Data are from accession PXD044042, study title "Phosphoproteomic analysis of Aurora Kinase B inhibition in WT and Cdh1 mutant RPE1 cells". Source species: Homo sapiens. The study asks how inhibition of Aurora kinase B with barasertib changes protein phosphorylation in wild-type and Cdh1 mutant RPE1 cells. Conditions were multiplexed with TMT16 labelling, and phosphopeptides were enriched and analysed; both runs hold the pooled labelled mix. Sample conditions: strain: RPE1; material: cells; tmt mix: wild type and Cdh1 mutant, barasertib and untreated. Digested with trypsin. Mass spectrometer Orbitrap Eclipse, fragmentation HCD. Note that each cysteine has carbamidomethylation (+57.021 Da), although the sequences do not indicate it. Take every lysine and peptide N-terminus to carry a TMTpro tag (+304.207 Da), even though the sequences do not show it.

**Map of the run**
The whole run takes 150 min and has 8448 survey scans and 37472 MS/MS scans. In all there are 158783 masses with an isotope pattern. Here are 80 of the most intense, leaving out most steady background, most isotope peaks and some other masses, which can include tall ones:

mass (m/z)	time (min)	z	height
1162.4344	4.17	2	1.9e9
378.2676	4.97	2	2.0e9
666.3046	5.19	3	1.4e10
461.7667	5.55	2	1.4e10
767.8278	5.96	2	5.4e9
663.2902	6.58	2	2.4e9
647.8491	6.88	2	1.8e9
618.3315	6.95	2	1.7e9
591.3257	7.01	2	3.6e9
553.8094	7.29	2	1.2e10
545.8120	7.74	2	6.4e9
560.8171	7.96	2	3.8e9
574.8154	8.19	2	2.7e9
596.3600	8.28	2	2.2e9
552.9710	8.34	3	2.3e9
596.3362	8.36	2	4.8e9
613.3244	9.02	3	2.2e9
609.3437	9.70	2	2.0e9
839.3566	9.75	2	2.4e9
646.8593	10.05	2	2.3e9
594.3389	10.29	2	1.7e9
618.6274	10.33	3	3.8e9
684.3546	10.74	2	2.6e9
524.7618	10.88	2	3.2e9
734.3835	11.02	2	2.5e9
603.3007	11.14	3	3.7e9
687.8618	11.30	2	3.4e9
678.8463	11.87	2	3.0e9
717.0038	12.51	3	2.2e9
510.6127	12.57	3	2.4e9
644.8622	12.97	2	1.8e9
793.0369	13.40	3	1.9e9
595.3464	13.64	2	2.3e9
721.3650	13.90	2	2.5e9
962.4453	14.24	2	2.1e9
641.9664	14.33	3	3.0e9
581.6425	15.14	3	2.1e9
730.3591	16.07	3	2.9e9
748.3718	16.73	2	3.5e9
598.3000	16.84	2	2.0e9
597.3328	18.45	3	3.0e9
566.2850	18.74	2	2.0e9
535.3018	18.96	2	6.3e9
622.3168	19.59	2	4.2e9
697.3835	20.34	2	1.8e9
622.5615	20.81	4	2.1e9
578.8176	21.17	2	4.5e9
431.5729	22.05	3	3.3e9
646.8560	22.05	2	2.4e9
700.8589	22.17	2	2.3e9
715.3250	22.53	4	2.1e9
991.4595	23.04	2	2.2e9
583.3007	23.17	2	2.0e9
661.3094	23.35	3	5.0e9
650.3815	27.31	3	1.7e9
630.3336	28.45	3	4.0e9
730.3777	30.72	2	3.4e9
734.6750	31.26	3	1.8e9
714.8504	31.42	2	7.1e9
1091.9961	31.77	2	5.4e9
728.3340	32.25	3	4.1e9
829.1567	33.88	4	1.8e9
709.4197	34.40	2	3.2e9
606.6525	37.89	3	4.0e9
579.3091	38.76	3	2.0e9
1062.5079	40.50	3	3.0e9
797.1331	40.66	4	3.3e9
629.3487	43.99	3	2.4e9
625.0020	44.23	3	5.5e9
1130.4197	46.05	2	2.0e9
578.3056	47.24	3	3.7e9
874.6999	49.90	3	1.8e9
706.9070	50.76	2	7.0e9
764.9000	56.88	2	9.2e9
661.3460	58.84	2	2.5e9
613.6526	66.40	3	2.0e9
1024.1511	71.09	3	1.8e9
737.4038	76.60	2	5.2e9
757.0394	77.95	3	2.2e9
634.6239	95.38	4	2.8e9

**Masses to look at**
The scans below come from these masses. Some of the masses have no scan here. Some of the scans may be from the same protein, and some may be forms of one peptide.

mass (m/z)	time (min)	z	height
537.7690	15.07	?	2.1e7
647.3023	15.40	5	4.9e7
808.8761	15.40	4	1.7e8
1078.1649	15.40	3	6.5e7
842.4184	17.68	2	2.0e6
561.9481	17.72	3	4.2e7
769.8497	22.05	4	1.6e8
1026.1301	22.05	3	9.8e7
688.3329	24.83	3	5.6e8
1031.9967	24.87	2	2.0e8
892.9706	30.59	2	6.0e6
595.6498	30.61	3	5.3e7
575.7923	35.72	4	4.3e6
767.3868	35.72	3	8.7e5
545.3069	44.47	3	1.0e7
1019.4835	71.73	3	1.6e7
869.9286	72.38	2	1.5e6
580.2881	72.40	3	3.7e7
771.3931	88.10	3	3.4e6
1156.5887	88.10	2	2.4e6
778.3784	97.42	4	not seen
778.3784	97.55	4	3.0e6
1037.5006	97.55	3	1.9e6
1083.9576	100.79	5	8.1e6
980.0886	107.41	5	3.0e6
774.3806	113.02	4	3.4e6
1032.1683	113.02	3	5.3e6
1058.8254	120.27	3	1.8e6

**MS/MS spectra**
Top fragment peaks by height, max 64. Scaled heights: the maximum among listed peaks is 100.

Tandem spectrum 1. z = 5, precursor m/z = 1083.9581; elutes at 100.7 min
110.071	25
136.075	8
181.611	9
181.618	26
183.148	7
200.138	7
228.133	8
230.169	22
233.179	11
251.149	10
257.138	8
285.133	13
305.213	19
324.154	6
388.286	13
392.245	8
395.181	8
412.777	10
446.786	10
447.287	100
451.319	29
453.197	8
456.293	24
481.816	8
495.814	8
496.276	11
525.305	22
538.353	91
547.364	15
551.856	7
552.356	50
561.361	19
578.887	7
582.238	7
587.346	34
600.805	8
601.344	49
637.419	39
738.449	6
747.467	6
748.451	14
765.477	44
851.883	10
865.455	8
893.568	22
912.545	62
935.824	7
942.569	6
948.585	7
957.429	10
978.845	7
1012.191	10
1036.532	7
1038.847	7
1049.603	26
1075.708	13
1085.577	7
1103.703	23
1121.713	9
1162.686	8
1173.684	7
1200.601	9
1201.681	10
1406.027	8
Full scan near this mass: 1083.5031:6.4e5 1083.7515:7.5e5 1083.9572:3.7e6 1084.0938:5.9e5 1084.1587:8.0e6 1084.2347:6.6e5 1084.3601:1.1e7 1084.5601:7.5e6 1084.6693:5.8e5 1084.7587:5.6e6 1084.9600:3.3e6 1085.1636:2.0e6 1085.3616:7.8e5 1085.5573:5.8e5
Hits:
1) SKS(+79.97)PLPPEEEAKDEEEDQTLVNLDTYTSDLHFQVSK, probability 0.90
Annotation: 451.319 is y1; 538.353 is y2; 637.419 is y3; 765.477 is y4; 912.545 is y5; 1049.603 is y6; 525.305 is y6++; 1162.686 is y7; 865.455 is y12++; 1036.532 is y15++; 392.245 is b1; 412.777 is b2++; 496.276 is b3++; 1201.681 is b5; 601.344 is b5++; 747.467 is y4-H2O; 748.451 is y4-NH3; 893.568 is b3-H3PO4; 447.287 is b3-H3PO4++; 495.814 is b4-H3PO4++; 1103.703 is b5-H3PO4; 552.356 is b5-H3PO4++; 1173.684 is a5; 200.138 is internal-NL-CO; 228.133 is internal-NL; 251.149 is internal-LH; 257.138 is internal-HF-CO; 285.133 is internal-HF; 324.154 is internal-PPE; 453.197 is internal-PPEE; 582.238 is internal-PPEEE; 110.071 is immonium H; 136.075 is immonium Y; 305.213 is cleaved tag

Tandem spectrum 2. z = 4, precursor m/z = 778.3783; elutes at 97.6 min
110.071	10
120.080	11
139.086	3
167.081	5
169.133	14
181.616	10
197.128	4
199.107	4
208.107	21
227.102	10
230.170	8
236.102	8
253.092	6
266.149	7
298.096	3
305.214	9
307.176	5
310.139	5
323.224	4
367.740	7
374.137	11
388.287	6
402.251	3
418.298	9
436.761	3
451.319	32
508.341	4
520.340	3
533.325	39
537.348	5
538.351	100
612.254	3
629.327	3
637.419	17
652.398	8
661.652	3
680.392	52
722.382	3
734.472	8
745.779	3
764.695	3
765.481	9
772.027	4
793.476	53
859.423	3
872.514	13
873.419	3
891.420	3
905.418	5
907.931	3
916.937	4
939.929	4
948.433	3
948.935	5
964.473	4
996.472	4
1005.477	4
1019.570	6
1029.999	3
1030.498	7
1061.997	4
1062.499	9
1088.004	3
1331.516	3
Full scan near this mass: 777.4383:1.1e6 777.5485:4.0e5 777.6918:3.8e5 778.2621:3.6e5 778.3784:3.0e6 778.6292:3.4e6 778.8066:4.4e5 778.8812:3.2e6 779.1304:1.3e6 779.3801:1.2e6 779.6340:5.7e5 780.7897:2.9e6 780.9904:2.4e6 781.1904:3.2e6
Hits:
1) LDFLPEM(+15.99)MVDHCSLNSS(+79.97)PVSK, probability 0.90
Annotation: 451.319 is y1; 538.351 is y2; 637.419 is y3; 734.472 is y4; 367.740 is y4++; 418.298 is b1; 533.325 is b2; 680.392 is b3; 793.476 is b4; 1019.570 is b6; 948.433 is b13++; 1061.997 is b15++; 520.340 is y2-H2O; 402.251 is y5-H3PO4++; 872.514 is b5-H2O; 652.398 is a3; 765.481 is a4; 169.133 is internal-PV-CO; 197.128 is internal-PV; 199.107 is internal-PE-CO; 227.102 is internal-PE; 253.092 is internal-DH; 298.096 is internal-HC; 374.137 is internal-PEM(+15.99); 110.071 is immonium H; 120.080 is immonium F; 305.214 is cleaved tag; 948.935 is b13++ iso1; 1062.499 is b15++ iso1

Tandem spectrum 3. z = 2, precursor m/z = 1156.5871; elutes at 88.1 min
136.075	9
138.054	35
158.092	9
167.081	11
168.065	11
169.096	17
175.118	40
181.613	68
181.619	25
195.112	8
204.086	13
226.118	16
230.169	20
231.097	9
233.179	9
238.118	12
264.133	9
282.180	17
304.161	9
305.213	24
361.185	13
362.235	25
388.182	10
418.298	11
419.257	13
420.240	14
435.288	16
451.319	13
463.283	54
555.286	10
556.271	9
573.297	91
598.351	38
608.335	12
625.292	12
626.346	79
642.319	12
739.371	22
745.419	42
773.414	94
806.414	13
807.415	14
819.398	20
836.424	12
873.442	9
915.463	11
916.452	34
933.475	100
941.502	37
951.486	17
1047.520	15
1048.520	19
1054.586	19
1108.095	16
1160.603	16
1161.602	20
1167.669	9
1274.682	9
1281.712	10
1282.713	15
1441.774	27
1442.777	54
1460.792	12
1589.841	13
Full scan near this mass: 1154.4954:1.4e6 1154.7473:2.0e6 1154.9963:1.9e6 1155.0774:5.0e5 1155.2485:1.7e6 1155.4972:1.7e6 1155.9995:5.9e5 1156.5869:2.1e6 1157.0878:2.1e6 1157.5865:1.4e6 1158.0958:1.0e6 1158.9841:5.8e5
Hits:
1) GTYFPAILNPPPS(+79.97)PATER, probability 0.99
Annotation: 175.118 is y1; 304.161 is y2; 573.297 is y5; 362.235 is b1; 463.283 is b2; 626.346 is b3; 773.414 is b4; 941.502 is b6; 1054.586 is b7; 1167.669 is b8; 1281.712 is b9; 158.092 is y1-NH3; 388.182 is y3-NH3; 555.286 is y5-H2O; 556.271 is y5-NH3; 642.319 is y6-H3PO4; 739.371 is y7-H3PO4; 836.424 is y8-H3PO4; 933.475 is y9-H3PO4; 1047.520 is y10-H3PO4; 1160.603 is y11-H3PO4; 1441.774 is y14-H3PO4; 608.335 is b3-H2O; 435.288 is a2; 598.351 is a3; 745.419 is a4; 169.096 is internal-PA; 195.112 is internal-PP; 231.097 is internal-TE; 282.180 is internal-PAI; 136.075 is immonium Y; 305.213 is cleaved tag; 1048.520 is y10-H3PO4 iso1; 1161.602 is y11-H3PO4 iso1; 1282.713 is b9 iso1

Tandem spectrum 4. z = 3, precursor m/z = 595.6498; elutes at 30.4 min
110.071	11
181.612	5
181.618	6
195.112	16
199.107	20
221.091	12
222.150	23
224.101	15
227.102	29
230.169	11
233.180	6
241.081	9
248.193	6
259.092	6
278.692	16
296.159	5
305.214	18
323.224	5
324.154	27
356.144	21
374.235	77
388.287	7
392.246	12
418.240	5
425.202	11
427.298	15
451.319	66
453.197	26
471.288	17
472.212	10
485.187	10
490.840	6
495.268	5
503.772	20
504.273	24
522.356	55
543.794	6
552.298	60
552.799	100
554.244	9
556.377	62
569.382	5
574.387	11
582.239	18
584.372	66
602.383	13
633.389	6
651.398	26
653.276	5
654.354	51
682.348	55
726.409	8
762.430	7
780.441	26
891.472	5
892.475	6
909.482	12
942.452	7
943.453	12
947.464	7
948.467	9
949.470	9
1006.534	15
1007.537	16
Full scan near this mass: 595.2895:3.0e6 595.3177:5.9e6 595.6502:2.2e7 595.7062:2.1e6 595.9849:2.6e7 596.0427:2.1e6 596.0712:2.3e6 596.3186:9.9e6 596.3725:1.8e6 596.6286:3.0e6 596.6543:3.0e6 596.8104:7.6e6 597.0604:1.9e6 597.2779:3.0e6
Hits:
1) S(+79.97)PLPPEEEAK, probability 0.99
Annotation: 451.319 is y1; 522.356 is y2; 651.398 is y3; 780.441 is y4; 909.482 is y5; 1006.534 is y6; 503.772 is y6++; 552.298 is y7++; 472.212 is b1; 682.348 is b3; 633.389 is y3-H2O; 762.430 is y4-H2O; 891.472 is y5-H2O; 471.288 is b2-H3PO4; 584.372 is b3-H3PO4; 654.354 is a3; 195.112 is internal-PP; 199.107 is internal-PE-CO; 227.102 is internal-PE; 241.081 is internal-EE-H2O; 259.092 is internal-EE; 324.154 is internal-PPE; 356.144 is internal-PEE; 453.197 is internal-PPEE; 485.187 is internal-PEEE; 582.239 is internal-PPEEE; 653.276 is internal-PPEEEA; 305.214 is cleaved tag; 504.273 is y6++ iso1; 892.475 is y5-H2O iso1; 1007.537 is y6 iso1

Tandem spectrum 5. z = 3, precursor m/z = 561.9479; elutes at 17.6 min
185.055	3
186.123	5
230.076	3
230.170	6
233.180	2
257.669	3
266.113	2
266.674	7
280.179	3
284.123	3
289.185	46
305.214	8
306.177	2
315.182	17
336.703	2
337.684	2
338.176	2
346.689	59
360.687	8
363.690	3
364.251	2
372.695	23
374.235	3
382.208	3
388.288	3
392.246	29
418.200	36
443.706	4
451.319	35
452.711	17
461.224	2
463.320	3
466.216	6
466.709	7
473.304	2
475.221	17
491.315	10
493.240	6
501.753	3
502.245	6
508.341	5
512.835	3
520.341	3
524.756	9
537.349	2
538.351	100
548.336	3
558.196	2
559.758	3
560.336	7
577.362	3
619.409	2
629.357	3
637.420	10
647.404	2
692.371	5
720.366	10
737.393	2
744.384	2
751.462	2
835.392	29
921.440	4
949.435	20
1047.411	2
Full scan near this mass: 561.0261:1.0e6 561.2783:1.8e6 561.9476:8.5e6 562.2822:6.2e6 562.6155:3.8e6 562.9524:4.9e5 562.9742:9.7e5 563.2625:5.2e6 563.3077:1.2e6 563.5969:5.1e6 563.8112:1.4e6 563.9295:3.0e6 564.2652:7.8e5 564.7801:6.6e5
Hits:
1) SVS(+79.97)CDNVSK, probability 0.99
Annotation: 451.319 is y1; 538.351 is y2; 637.420 is y3; 751.462 is y4; 392.246 is b1; 491.315 is b2; 1047.411 is b6; 520.341 is y2-H2O; 619.409 is y3-H2O; 473.304 is b2-H2O; 560.336 is b3-H3PO4; 720.366 is b4-H3PO4; 835.392 is b5-H3PO4; 949.435 is b6-H3PO4; 364.251 is a1; 463.320 is a2; 230.076 is internal-DN; 305.214 is cleaved tag

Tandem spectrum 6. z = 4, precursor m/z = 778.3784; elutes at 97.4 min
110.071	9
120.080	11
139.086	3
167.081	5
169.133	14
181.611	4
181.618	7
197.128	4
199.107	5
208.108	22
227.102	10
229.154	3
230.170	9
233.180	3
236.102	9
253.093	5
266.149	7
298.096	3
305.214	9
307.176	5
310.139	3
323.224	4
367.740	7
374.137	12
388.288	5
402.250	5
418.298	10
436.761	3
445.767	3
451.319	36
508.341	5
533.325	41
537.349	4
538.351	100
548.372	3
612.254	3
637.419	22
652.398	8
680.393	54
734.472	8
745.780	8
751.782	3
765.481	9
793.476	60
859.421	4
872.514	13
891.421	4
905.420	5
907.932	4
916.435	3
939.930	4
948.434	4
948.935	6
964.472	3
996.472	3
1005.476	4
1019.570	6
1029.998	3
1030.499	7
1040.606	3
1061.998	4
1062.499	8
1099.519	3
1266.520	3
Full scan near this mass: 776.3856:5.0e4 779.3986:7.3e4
The same precursor as scan 2 and at about the same time. Recurring here: scan 2's b6, b13++, b15++, y1, y2, y3, y4 and y4++.
Hits:
1) LDFLPEM(+15.99)MVDHCSLNSS(+79.97)PVSK, probability 0.90
Annotation: 451.319 is y1; 538.351 is y2; 637.419 is y3; 734.472 is y4; 367.740 is y4++; 418.298 is b1; 533.325 is b2; 680.393 is b3; 793.476 is b4; 1019.570 is b6; 948.434 is b13++; 1061.998 is b15++; 402.250 is y5-H3PO4++; 445.767 is y6-H3PO4++; 872.514 is b5-H2O; 652.398 is a3; 765.481 is a4; 169.133 is internal-PV-CO; 197.128 is internal-PV; 199.107 is internal-PE-CO; 227.102 is internal-PE; 253.093 is internal-DH; 298.096 is internal-HC; 374.137 is internal-PEM(+15.99); 110.071 is immonium H; 120.080 is immonium F; 305.214 is cleaved tag; 948.935 is b13++ iso1; 1062.499 is b15++ iso1

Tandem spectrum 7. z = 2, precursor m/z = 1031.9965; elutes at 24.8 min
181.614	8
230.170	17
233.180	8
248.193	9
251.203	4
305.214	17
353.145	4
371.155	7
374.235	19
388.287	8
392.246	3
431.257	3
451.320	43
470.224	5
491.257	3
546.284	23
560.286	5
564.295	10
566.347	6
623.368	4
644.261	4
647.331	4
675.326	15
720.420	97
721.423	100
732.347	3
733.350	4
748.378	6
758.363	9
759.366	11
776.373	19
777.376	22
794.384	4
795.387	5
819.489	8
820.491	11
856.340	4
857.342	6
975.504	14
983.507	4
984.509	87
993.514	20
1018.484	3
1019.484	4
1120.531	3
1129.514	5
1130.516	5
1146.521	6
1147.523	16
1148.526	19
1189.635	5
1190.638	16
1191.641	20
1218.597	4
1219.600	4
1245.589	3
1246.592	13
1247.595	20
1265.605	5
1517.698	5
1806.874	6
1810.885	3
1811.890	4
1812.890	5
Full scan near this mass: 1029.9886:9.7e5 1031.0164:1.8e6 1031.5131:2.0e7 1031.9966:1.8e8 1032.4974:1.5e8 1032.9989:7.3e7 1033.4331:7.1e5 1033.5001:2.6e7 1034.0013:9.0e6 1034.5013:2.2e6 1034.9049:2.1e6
Hits:
1) S(+79.97)GDETPGSEVPGDK, probability 0.99
Annotation: 451.320 is y1; 566.347 is y2; 623.368 is y3; 720.420 is y4; 819.489 is y5; 1189.635 is y9; 644.261 is b3; 759.366 is y12-NH3++; 431.257 is b2-H3PO4; 546.284 is b3-H3PO4; 675.326 is b4-H3PO4; 776.373 is b5-H3PO4; 856.340 is b5-H2O; 1146.521 is b9-H3PO4; 1245.589 is b10-H3PO4; 371.155 is internal-PGSE; 470.224 is internal-PGSEV; 305.214 is cleaved tag

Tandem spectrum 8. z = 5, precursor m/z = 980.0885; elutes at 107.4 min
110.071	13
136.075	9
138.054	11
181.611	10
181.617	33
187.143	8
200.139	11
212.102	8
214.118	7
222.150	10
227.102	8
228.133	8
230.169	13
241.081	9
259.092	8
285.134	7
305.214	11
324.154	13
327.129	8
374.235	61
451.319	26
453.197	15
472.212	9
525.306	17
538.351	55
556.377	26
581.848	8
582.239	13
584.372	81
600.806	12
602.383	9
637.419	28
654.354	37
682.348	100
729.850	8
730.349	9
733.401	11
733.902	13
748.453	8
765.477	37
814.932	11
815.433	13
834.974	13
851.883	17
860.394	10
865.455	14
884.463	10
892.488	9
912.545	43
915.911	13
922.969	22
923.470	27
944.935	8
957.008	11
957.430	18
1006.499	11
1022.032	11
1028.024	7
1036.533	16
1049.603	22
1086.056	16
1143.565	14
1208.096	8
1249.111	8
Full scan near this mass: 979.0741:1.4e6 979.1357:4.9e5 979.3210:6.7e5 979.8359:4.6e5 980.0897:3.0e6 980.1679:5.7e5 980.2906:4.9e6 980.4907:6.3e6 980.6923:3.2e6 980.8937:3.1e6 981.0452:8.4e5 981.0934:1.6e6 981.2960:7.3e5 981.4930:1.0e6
Compared with scan 1, this peptide measures about 519.35 Da lighter. Recurring here: scan 1's y2, y3, y4, y5, y6, y6++, y12++ and y15++. Shifted by that mass: scan 1's b5 to 682.348 (b3 here).
Hits:
1) S(+79.97)PLPPEEEAKDEEEDQTLVNLDTYTSDLHFQVSK, probability 0.99
Annotation: 451.319 is y1; 538.351 is y2; 637.419 is y3; 765.477 is y4; 912.545 is y5; 1049.603 is y6; 525.306 is y6++; 581.848 is y7++; 733.401 is y10++; 814.932 is y11++; 865.455 is y12++; 922.969 is y13++; 1036.533 is y15++; 472.212 is b1; 682.348 is b3; 748.453 is y4-NH3; 374.235 is y4-H2O++; 1028.024 is y15-NH3++; 584.372 is b3-H3PO4; 834.974 is b10-H3PO4++; 892.488 is b11-H3PO4++; 957.008 is b12-H3PO4++; 1143.565 is b15-H3PO4++; 654.354 is a3; 200.139 is internal-NL-CO; 214.118 is internal-VN; 227.102 is internal-PE; 228.133 is internal-NL; 241.081 is internal-EE-H2O; 259.092 is internal-EE; 285.134 is internal-HF; 324.154 is internal-PPE; 453.197 is internal-PPEE; 582.239 is internal-PPEEE; 110.071 is immonium H; 136.075 is immonium Y; 305.214 is cleaved tag; 733.902 is y10++ iso1; 815.433 is y11++ iso1; 923.470 is y13++ iso1

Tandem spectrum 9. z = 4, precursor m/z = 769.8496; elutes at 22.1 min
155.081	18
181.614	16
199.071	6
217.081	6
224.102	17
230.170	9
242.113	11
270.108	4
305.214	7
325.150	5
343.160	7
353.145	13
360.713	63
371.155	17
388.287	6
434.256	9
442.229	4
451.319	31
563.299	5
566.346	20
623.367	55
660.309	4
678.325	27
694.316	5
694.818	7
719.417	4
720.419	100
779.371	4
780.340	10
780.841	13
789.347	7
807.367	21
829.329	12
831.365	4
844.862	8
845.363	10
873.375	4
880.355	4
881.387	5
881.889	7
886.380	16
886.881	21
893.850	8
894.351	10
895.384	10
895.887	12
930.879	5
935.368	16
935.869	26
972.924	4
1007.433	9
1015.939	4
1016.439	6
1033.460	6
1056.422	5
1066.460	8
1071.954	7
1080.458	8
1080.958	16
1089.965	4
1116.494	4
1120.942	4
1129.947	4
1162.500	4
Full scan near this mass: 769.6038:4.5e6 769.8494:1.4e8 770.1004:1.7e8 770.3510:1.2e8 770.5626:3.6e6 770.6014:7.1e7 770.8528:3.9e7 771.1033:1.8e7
Against scan 7, this peptide measures about 1013.39 Da heavier. The peaks in common include that scan's y1, y2, y3 and y4.
Hits:
1) EEDEPEERS(+79.97)GDETPGSEVPGDK, probability 0.99
Annotation: 451.319 is y1; 566.346 is y2; 623.367 is y3; 720.419 is y4; 360.713 is y4++; 434.256 is b1; 563.299 is b2; 678.325 is b3; 807.367 is b4; 1033.460 is b6; 1162.500 is b7; 829.329 is b11++; 893.850 is b12++; 660.309 is b3-H2O; 694.316 is b9-H3PO4++; 780.340 is b11-H3PO4++; 844.862 is b12-H3PO4++; 895.384 is b13-H3PO4++; 935.368 is b13-H2O++; 935.869 is b13-NH3++; 1015.939 is b16-H3PO4++; 1056.422 is b16-NH3++; 1080.458 is b17-H3PO4++; 1120.942 is b17-NH3++; 779.371 is a4; 155.081 is internal-PG; 199.071 is internal-SE-H2O; 217.081 is internal-SE; 224.102 is internal-PGS-H2O; 242.113 is internal-PGS; 270.108 is internal-PGD; 343.160 is internal-TPGS; 371.155 is internal-PGSE; 305.214 is cleaved tag; 694.818 is b9-H3PO4++ iso1; 780.841 is b11-H3PO4++ iso1; 845.363 is b12-H3PO4++ iso1; 894.351 is b12++ iso1; 895.887 is b13-H3PO4++ iso1; 1016.439 is b16-H3PO4++ iso1; 1080.958 is b17-H3PO4++ iso1

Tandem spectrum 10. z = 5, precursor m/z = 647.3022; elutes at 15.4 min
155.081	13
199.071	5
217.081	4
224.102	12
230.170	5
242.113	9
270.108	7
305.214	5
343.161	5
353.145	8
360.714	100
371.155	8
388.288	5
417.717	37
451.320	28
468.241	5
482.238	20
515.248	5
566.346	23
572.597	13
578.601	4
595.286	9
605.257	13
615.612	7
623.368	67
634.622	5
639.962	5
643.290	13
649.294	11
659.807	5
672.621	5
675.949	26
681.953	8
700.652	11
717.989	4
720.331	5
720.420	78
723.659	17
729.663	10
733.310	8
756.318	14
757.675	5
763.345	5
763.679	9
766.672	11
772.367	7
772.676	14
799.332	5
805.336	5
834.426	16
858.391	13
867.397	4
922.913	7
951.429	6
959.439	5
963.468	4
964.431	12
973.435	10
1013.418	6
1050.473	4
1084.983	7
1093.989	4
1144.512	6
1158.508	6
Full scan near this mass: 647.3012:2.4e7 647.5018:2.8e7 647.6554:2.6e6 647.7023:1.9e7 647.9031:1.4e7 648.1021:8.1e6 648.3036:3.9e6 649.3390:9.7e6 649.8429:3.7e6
Against scan 9, this peptide measures about 156.11 Da heavier. Shared peaks include that scan's y1, y2, y3, y4 and y4++. Moved by the same mass: that scan's b3 to 834.426 (b4 here), b4 to 963.468 (b5 here).
Hits:
1) REEDEPEERS(+79.97)GDETPGSEVPGDK, probability 0.95
Annotation: 451.320 is y1; 566.346 is y2; 623.368 is y3; 720.420 is y4; 360.714 is y4++; 834.426 is b4; 417.717 is b4++; 963.468 is b5; 482.238 is b5++; 595.286 is b7++; 659.807 is b8++; 605.257 is b12+++; 681.953 is b14+++; 733.310 is b16+++; 805.336 is b18+++; 772.367 is b10-H3PO4++; 858.391 is b12-H3PO4++; 922.913 is b13-H3PO4++; 973.435 is b14-H3PO4++; 1013.418 is b14-H2O++; 1050.473 is b16-H3PO4++; 1093.989 is b17-H3PO4++; 1158.508 is b18-H3PO4++; 155.081 is internal-PG; 199.071 is internal-SE-H2O; 217.081 is internal-SE; 224.102 is internal-PGS-H2O; 242.113 is internal-PGS; 270.108 is internal-PGD; 343.161 is internal-TPGS; 371.155 is internal-PGSE; 305.214 is cleaved tag

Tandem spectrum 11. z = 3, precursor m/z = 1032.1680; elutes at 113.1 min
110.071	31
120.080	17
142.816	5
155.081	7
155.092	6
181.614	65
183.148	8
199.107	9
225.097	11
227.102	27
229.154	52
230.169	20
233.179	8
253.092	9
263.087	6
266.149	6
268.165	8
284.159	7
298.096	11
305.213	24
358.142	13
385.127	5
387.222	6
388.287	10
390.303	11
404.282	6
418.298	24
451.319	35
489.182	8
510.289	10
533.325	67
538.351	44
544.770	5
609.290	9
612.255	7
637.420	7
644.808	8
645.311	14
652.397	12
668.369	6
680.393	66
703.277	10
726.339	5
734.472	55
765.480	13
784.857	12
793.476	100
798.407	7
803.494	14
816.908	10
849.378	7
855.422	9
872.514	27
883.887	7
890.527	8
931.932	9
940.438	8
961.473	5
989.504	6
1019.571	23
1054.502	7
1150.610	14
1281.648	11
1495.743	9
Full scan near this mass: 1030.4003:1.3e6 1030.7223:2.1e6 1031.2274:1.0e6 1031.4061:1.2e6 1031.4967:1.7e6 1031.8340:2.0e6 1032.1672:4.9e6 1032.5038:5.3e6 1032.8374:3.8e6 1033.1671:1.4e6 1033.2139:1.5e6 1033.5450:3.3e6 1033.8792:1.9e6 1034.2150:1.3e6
Relative to scan 2, the neutral mass is about 16.00 Da lighter. Recurring here: scan 2's b2, b3, b4, b6, y1, y2, y3 and y4. Moved by the same mass, divided by the ion's charge: scan 2's b13++ to 940.438.
Hits:
1) LDFLPEMMVDHCSLNSS(+79.97)PVSK, probability 0.95
Annotation: 451.319 is y1; 538.351 is y2; 637.420 is y3; 734.472 is y4; 418.298 is b1; 533.325 is b2; 680.393 is b3; 793.476 is b4; 890.527 is b5; 1019.571 is b6; 1150.610 is b7; 1281.648 is b8; 1495.743 is b10; 816.908 is b11++; 940.438 is b13++; 803.494 is y5-H3PO4; 849.378 is y12-NH3++; 872.514 is b5-H2O; 390.303 is a1; 652.397 is a3; 765.480 is a4; 199.107 is internal-PE-CO; 225.097 is internal-DH-CO; 227.102 is internal-PE; 253.092 is internal-DH; 263.087 is internal-MM; 266.149 is internal-PVS-H2O; 284.159 is internal-PVS; 298.096 is internal-HC; 358.142 is internal-PEM; 385.127 is internal-HCS; 489.182 is internal-PEMM; 703.277 is internal-PEMMVD; 110.071 is immonium H; 120.080 is immonium F; 305.213 is cleaved tag

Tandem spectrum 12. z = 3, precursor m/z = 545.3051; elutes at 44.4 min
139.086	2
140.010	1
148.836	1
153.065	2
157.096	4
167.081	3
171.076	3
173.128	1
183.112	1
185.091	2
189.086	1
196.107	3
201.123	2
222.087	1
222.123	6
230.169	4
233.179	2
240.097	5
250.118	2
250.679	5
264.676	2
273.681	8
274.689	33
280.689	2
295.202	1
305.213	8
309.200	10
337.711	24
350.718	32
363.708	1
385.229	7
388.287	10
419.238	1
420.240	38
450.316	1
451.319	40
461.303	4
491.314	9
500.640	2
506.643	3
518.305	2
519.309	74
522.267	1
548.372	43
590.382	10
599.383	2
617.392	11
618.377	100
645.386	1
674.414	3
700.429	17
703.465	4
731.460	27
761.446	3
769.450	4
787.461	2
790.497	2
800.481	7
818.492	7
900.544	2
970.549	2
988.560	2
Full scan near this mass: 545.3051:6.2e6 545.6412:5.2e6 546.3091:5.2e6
Hits:
1) DVVLSTS(+79.97)PK, probability 0.98
Annotation: 451.319 is y1; 548.372 is y2; 274.689 is y2++; 420.240 is b1; 519.309 is b2; 618.377 is b3; 731.460 is b4; 818.492 is b5; 617.392 is y3-H3PO4; 309.200 is y3-H3PO4++; 800.481 is b5-H2O; 988.560 is b7-H3PO4; 491.314 is a2; 590.382 is a3; 703.465 is a4; 790.497 is a5; 171.076 is internal-ST-H2O; 173.128 is internal-LS-CO; 183.112 is internal-LS-H2O; 189.086 is internal-ST; 201.123 is internal-LS; 305.213 is cleaved tag

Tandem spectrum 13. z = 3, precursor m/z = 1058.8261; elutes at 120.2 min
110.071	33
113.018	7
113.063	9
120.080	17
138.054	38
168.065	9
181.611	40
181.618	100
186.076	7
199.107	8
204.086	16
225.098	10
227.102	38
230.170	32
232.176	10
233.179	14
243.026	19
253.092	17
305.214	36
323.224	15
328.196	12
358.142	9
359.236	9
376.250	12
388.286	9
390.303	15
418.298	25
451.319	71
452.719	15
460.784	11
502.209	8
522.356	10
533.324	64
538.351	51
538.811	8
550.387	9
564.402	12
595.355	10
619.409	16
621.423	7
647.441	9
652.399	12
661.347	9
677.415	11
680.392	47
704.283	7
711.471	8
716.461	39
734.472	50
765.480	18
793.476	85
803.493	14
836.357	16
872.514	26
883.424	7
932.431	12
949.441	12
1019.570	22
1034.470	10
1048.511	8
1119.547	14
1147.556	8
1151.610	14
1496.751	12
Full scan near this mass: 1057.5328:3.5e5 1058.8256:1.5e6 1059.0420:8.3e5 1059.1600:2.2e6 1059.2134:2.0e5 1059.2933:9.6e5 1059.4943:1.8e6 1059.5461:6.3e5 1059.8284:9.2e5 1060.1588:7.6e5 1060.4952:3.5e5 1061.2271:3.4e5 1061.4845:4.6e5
Compared with scan 11, this peptide measures about 79.97 Da heavier. Recurring here: scan 11's b1, b2, b3, b4, b6, y1, y2 and y4.
Hits:
1) LDFLPEMMVDHCSLNS(+79.97)S(+79.97)PVSK, probability 0.60
2) LDFLPEMMVDHCS(+79.97)LNSS(+79.97)PVSK, probability 0.25
The doubt is over which residue is modified.
Annotation, taking the likeliest candidate: 451.319 is y1; 538.351 is y2; 734.472 is y4; 418.298 is b1; 533.324 is b2; 680.392 is b3; 793.476 is b4; 1019.570 is b6; 619.409 is y3-H2O; 716.461 is y4-H2O; 803.493 is y5-H3PO4; 872.514 is b5-H2O; 390.303 is a1; 652.399 is a3; 765.480 is a4; 199.107 is internal-PE-CO; 225.098 is internal-DH-CO; 227.102 is internal-PE; 253.092 is internal-DH; 358.142 is internal-PEM; 110.071 is immonium H; 120.080 is immonium F; 305.214 is cleaved tag

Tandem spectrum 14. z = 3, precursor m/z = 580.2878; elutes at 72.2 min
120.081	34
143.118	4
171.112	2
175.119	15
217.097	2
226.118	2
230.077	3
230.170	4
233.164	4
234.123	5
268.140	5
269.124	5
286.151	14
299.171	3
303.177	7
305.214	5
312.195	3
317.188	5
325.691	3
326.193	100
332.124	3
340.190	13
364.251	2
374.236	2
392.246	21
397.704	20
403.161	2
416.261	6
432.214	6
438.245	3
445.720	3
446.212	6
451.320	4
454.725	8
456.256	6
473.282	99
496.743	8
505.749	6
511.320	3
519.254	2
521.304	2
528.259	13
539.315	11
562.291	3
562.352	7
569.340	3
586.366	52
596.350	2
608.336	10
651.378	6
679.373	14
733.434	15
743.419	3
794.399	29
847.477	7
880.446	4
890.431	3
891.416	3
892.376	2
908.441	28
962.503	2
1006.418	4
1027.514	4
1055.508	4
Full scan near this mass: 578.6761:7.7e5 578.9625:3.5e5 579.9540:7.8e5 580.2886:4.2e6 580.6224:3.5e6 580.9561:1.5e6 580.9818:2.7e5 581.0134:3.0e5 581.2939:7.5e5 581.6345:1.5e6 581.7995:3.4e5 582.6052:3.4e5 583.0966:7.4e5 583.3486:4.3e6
Hits:
1) SFS(+79.97)ADNFIGIQR, probability 0.99
Annotation: 175.119 is y1; 303.177 is y2; 416.261 is y3; 473.282 is y4; 586.366 is y5; 733.434 is y6; 847.477 is y7; 962.503 is y8; 392.246 is b1; 539.315 is b2; 892.376 is b5; 1006.418 is b6; 286.151 is y2-NH3; 456.256 is y4-NH3; 569.340 is y5-NH3; 521.304 is b2-H2O; 608.336 is b3-H3PO4; 679.373 is b4-H3PO4; 794.399 is b5-H3PO4; 908.441 is b6-H3PO4; 1055.508 is b7-H3PO4; 364.251 is a1; 511.320 is a2; 143.118 is internal-IG-CO; 171.112 is internal-IG; 230.077 is internal-DN; 299.171 is internal-GIQ; 120.081 is immonium F; 305.214 is cleaved tag

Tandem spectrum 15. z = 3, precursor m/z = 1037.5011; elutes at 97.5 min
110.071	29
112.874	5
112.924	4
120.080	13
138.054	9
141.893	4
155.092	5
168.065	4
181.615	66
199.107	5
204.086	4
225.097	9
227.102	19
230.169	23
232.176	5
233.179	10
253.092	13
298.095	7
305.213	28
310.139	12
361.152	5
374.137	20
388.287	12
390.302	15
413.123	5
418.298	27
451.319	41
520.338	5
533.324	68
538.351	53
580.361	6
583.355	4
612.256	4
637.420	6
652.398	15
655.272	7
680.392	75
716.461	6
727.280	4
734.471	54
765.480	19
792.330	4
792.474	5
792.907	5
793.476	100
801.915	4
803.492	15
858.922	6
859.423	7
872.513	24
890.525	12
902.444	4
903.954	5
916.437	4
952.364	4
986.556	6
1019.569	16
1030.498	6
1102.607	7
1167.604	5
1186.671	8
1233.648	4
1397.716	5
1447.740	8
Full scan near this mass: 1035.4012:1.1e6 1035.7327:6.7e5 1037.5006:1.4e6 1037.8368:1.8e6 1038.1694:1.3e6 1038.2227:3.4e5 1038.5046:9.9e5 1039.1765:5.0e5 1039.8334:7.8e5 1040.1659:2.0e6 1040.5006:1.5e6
Same neutral mass as scan 2, at another charge and at about the same time. The peaks in common include that scan's b2, b3, b4, b6, y1, y2, y3 and y4.
Hits:
1) LDFLPEM(+15.99)MVDHCSLNSS(+79.97)PVSK, probability 0.90
Annotation: 451.319 is y1; 538.351 is y2; 637.420 is y3; 734.471 is y4; 418.298 is b1; 533.324 is b2; 680.392 is b3; 793.476 is b4; 890.525 is b5; 1019.569 is b6; 520.338 is y2-H2O; 716.461 is y4-H2O; 803.492 is y5-H3PO4; 872.513 is b5-H2O; 1102.607 is b7-CH4SO; 1233.648 is b8-CH4SO; 1447.740 is b10-CH4SO; 390.302 is a1; 652.398 is a3; 765.480 is a4; 199.107 is internal-PE-CO; 225.097 is internal-DH-CO; 227.102 is internal-PE; 253.092 is internal-DH; 298.095 is internal-HC; 361.152 is internal-CSL; 374.137 is internal-PEM(+15.99); 413.123 is internal-DHC; 110.071 is immonium H; 120.080 is immonium F; 305.213 is cleaved tag

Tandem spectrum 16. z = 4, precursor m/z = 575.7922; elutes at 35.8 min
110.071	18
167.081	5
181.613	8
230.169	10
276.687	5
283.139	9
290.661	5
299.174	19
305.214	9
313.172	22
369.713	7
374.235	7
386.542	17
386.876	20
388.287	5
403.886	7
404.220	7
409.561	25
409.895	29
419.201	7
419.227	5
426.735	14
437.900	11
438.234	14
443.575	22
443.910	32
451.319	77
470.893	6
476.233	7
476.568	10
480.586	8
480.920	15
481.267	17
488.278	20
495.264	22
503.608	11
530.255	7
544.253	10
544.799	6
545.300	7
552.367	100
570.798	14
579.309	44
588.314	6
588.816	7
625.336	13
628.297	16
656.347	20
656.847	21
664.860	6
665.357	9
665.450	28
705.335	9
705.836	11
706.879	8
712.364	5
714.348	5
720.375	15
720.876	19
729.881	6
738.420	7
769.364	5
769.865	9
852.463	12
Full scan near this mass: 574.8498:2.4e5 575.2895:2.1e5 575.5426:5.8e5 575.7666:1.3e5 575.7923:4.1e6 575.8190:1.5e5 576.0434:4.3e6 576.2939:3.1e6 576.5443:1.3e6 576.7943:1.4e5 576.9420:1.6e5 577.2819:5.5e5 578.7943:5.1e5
Hits:
1) S(+79.97)NHLNHVS(+79.97)PGQLTK, probability 0.99
Annotation: 451.319 is y1; 552.367 is y2; 276.687 is y2++; 665.450 is y3; 544.253 is b6++; 488.278 is b2-H3PO4; 625.336 is b3-H3PO4; 313.172 is b3-H3PO4++; 738.420 is b4-H3PO4; 369.713 is b4-H3PO4++; 852.463 is b5-H3PO4; 426.735 is b5-H3PO4++; 495.264 is b6-H3PO4++; 544.799 is b7-H3PO4++; 628.297 is b8-H3PO4++; 705.335 is b10-H3PO4++; 769.364 is b11-H3PO4++; 283.139 is internal-PGQ; 110.071 is immonium H; 305.214 is cleaved tag; 545.300 is b7-H3PO4++ iso1; 705.836 is b10-H3PO4++ iso1; 769.865 is b11-H3PO4++ iso1

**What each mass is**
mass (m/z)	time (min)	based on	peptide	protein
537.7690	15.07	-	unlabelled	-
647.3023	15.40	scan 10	REEDEPEERS(+79.97)GDETPGSEVPGDK	HNRNPUL2
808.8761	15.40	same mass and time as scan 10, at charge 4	REEDEPEERS(+79.97)GDETPGSEVPGDK	HNRNPUL2
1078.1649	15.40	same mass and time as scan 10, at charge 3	REEDEPEERS(+79.97)GDETPGSEVPGDK	HNRNPUL2
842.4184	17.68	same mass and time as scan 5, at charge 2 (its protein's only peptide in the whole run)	SVS(+79.97)CDNVSK	INTS12 (rests on one peptide)
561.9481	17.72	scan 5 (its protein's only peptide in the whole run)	SVS(+79.97)CDNVSK	INTS12 (rests on one peptide)
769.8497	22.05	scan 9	EEDEPEERS(+79.97)GDETPGSEVPGDK	HNRNPUL2
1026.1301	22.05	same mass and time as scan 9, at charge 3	EEDEPEERS(+79.97)GDETPGSEVPGDK	HNRNPUL2
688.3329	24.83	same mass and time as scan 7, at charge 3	S(+79.97)GDETPGSEVPGDK	HNRNPUL2
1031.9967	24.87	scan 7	S(+79.97)GDETPGSEVPGDK	HNRNPUL2
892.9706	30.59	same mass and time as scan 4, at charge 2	S(+79.97)PLPPEEEAK	HNRNPUL2
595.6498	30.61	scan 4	S(+79.97)PLPPEEEAK	HNRNPUL2
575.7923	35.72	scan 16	S(+79.97)NHLNHVS(+79.97)PGQLTK	CCNYL1
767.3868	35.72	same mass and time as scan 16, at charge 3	S(+79.97)NHLNHVS(+79.97)PGQLTK	CCNYL1
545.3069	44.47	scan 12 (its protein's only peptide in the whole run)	DVVLSTS(+79.97)PK	USP36 (rests on one peptide)
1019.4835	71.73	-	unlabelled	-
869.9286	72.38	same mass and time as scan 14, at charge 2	SFS(+79.97)ADNFIGIQR	CCNYL1
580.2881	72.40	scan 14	SFS(+79.97)ADNFIGIQR	CCNYL1
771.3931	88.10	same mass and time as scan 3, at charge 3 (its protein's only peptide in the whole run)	GTYFPAILNPPPS(+79.97)PATER	LRP6 (rests on one peptide)
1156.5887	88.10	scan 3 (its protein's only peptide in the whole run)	GTYFPAILNPPPS(+79.97)PATER	LRP6 (rests on one peptide)
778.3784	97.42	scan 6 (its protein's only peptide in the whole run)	LDFLPEM(+15.99)MVDHCSLNSS(+79.97)PVSK	CELF1 (rests on one peptide)
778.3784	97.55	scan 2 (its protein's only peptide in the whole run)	LDFLPEM(+15.99)MVDHCSLNSS(+79.97)PVSK	CELF1 (rests on one peptide)
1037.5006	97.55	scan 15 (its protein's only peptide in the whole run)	LDFLPEM(+15.99)MVDHCSLNSS(+79.97)PVSK	CELF1 (rests on one peptide)
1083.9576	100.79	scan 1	SKS(+79.97)PLPPEEEAKDEEEDQTLVNLDTYTSDLHFQVSK	HNRNPUL2
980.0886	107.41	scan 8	S(+79.97)PLPPEEEAKDEEEDQTLVNLDTYTSDLHFQVSK	HNRNPUL2
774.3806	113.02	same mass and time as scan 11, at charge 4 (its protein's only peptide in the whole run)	LDFLPEMMVDHCSLNSS(+79.97)PVSK	CELF1 (rests on one peptide)
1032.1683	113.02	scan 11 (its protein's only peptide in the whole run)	LDFLPEMMVDHCSLNSS(+79.97)PVSK	CELF1 (rests on one peptide)
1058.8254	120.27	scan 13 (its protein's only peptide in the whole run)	LDFLPEMMVDHCSLNS(+79.97)S(+79.97)PVSK (site uncertain)	CELF1 (rests on one peptide)

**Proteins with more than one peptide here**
- Scans 1, 4, 7, 8, 9 and 10: 6 peptides of Heterogeneous nuclear ribonucleoprotein U-like protein 2 (HNRNPUL2, Q1KMD3). These scans cover residues 152-174 and 226-261 of its 747 residues.
- Scans 14 and 16: 2 peptides of Cyclin-Y-like protein 1 (CCNYL1, Q8N7R7). These scans cover residues 105-118 and 342-353 of its 359 residues.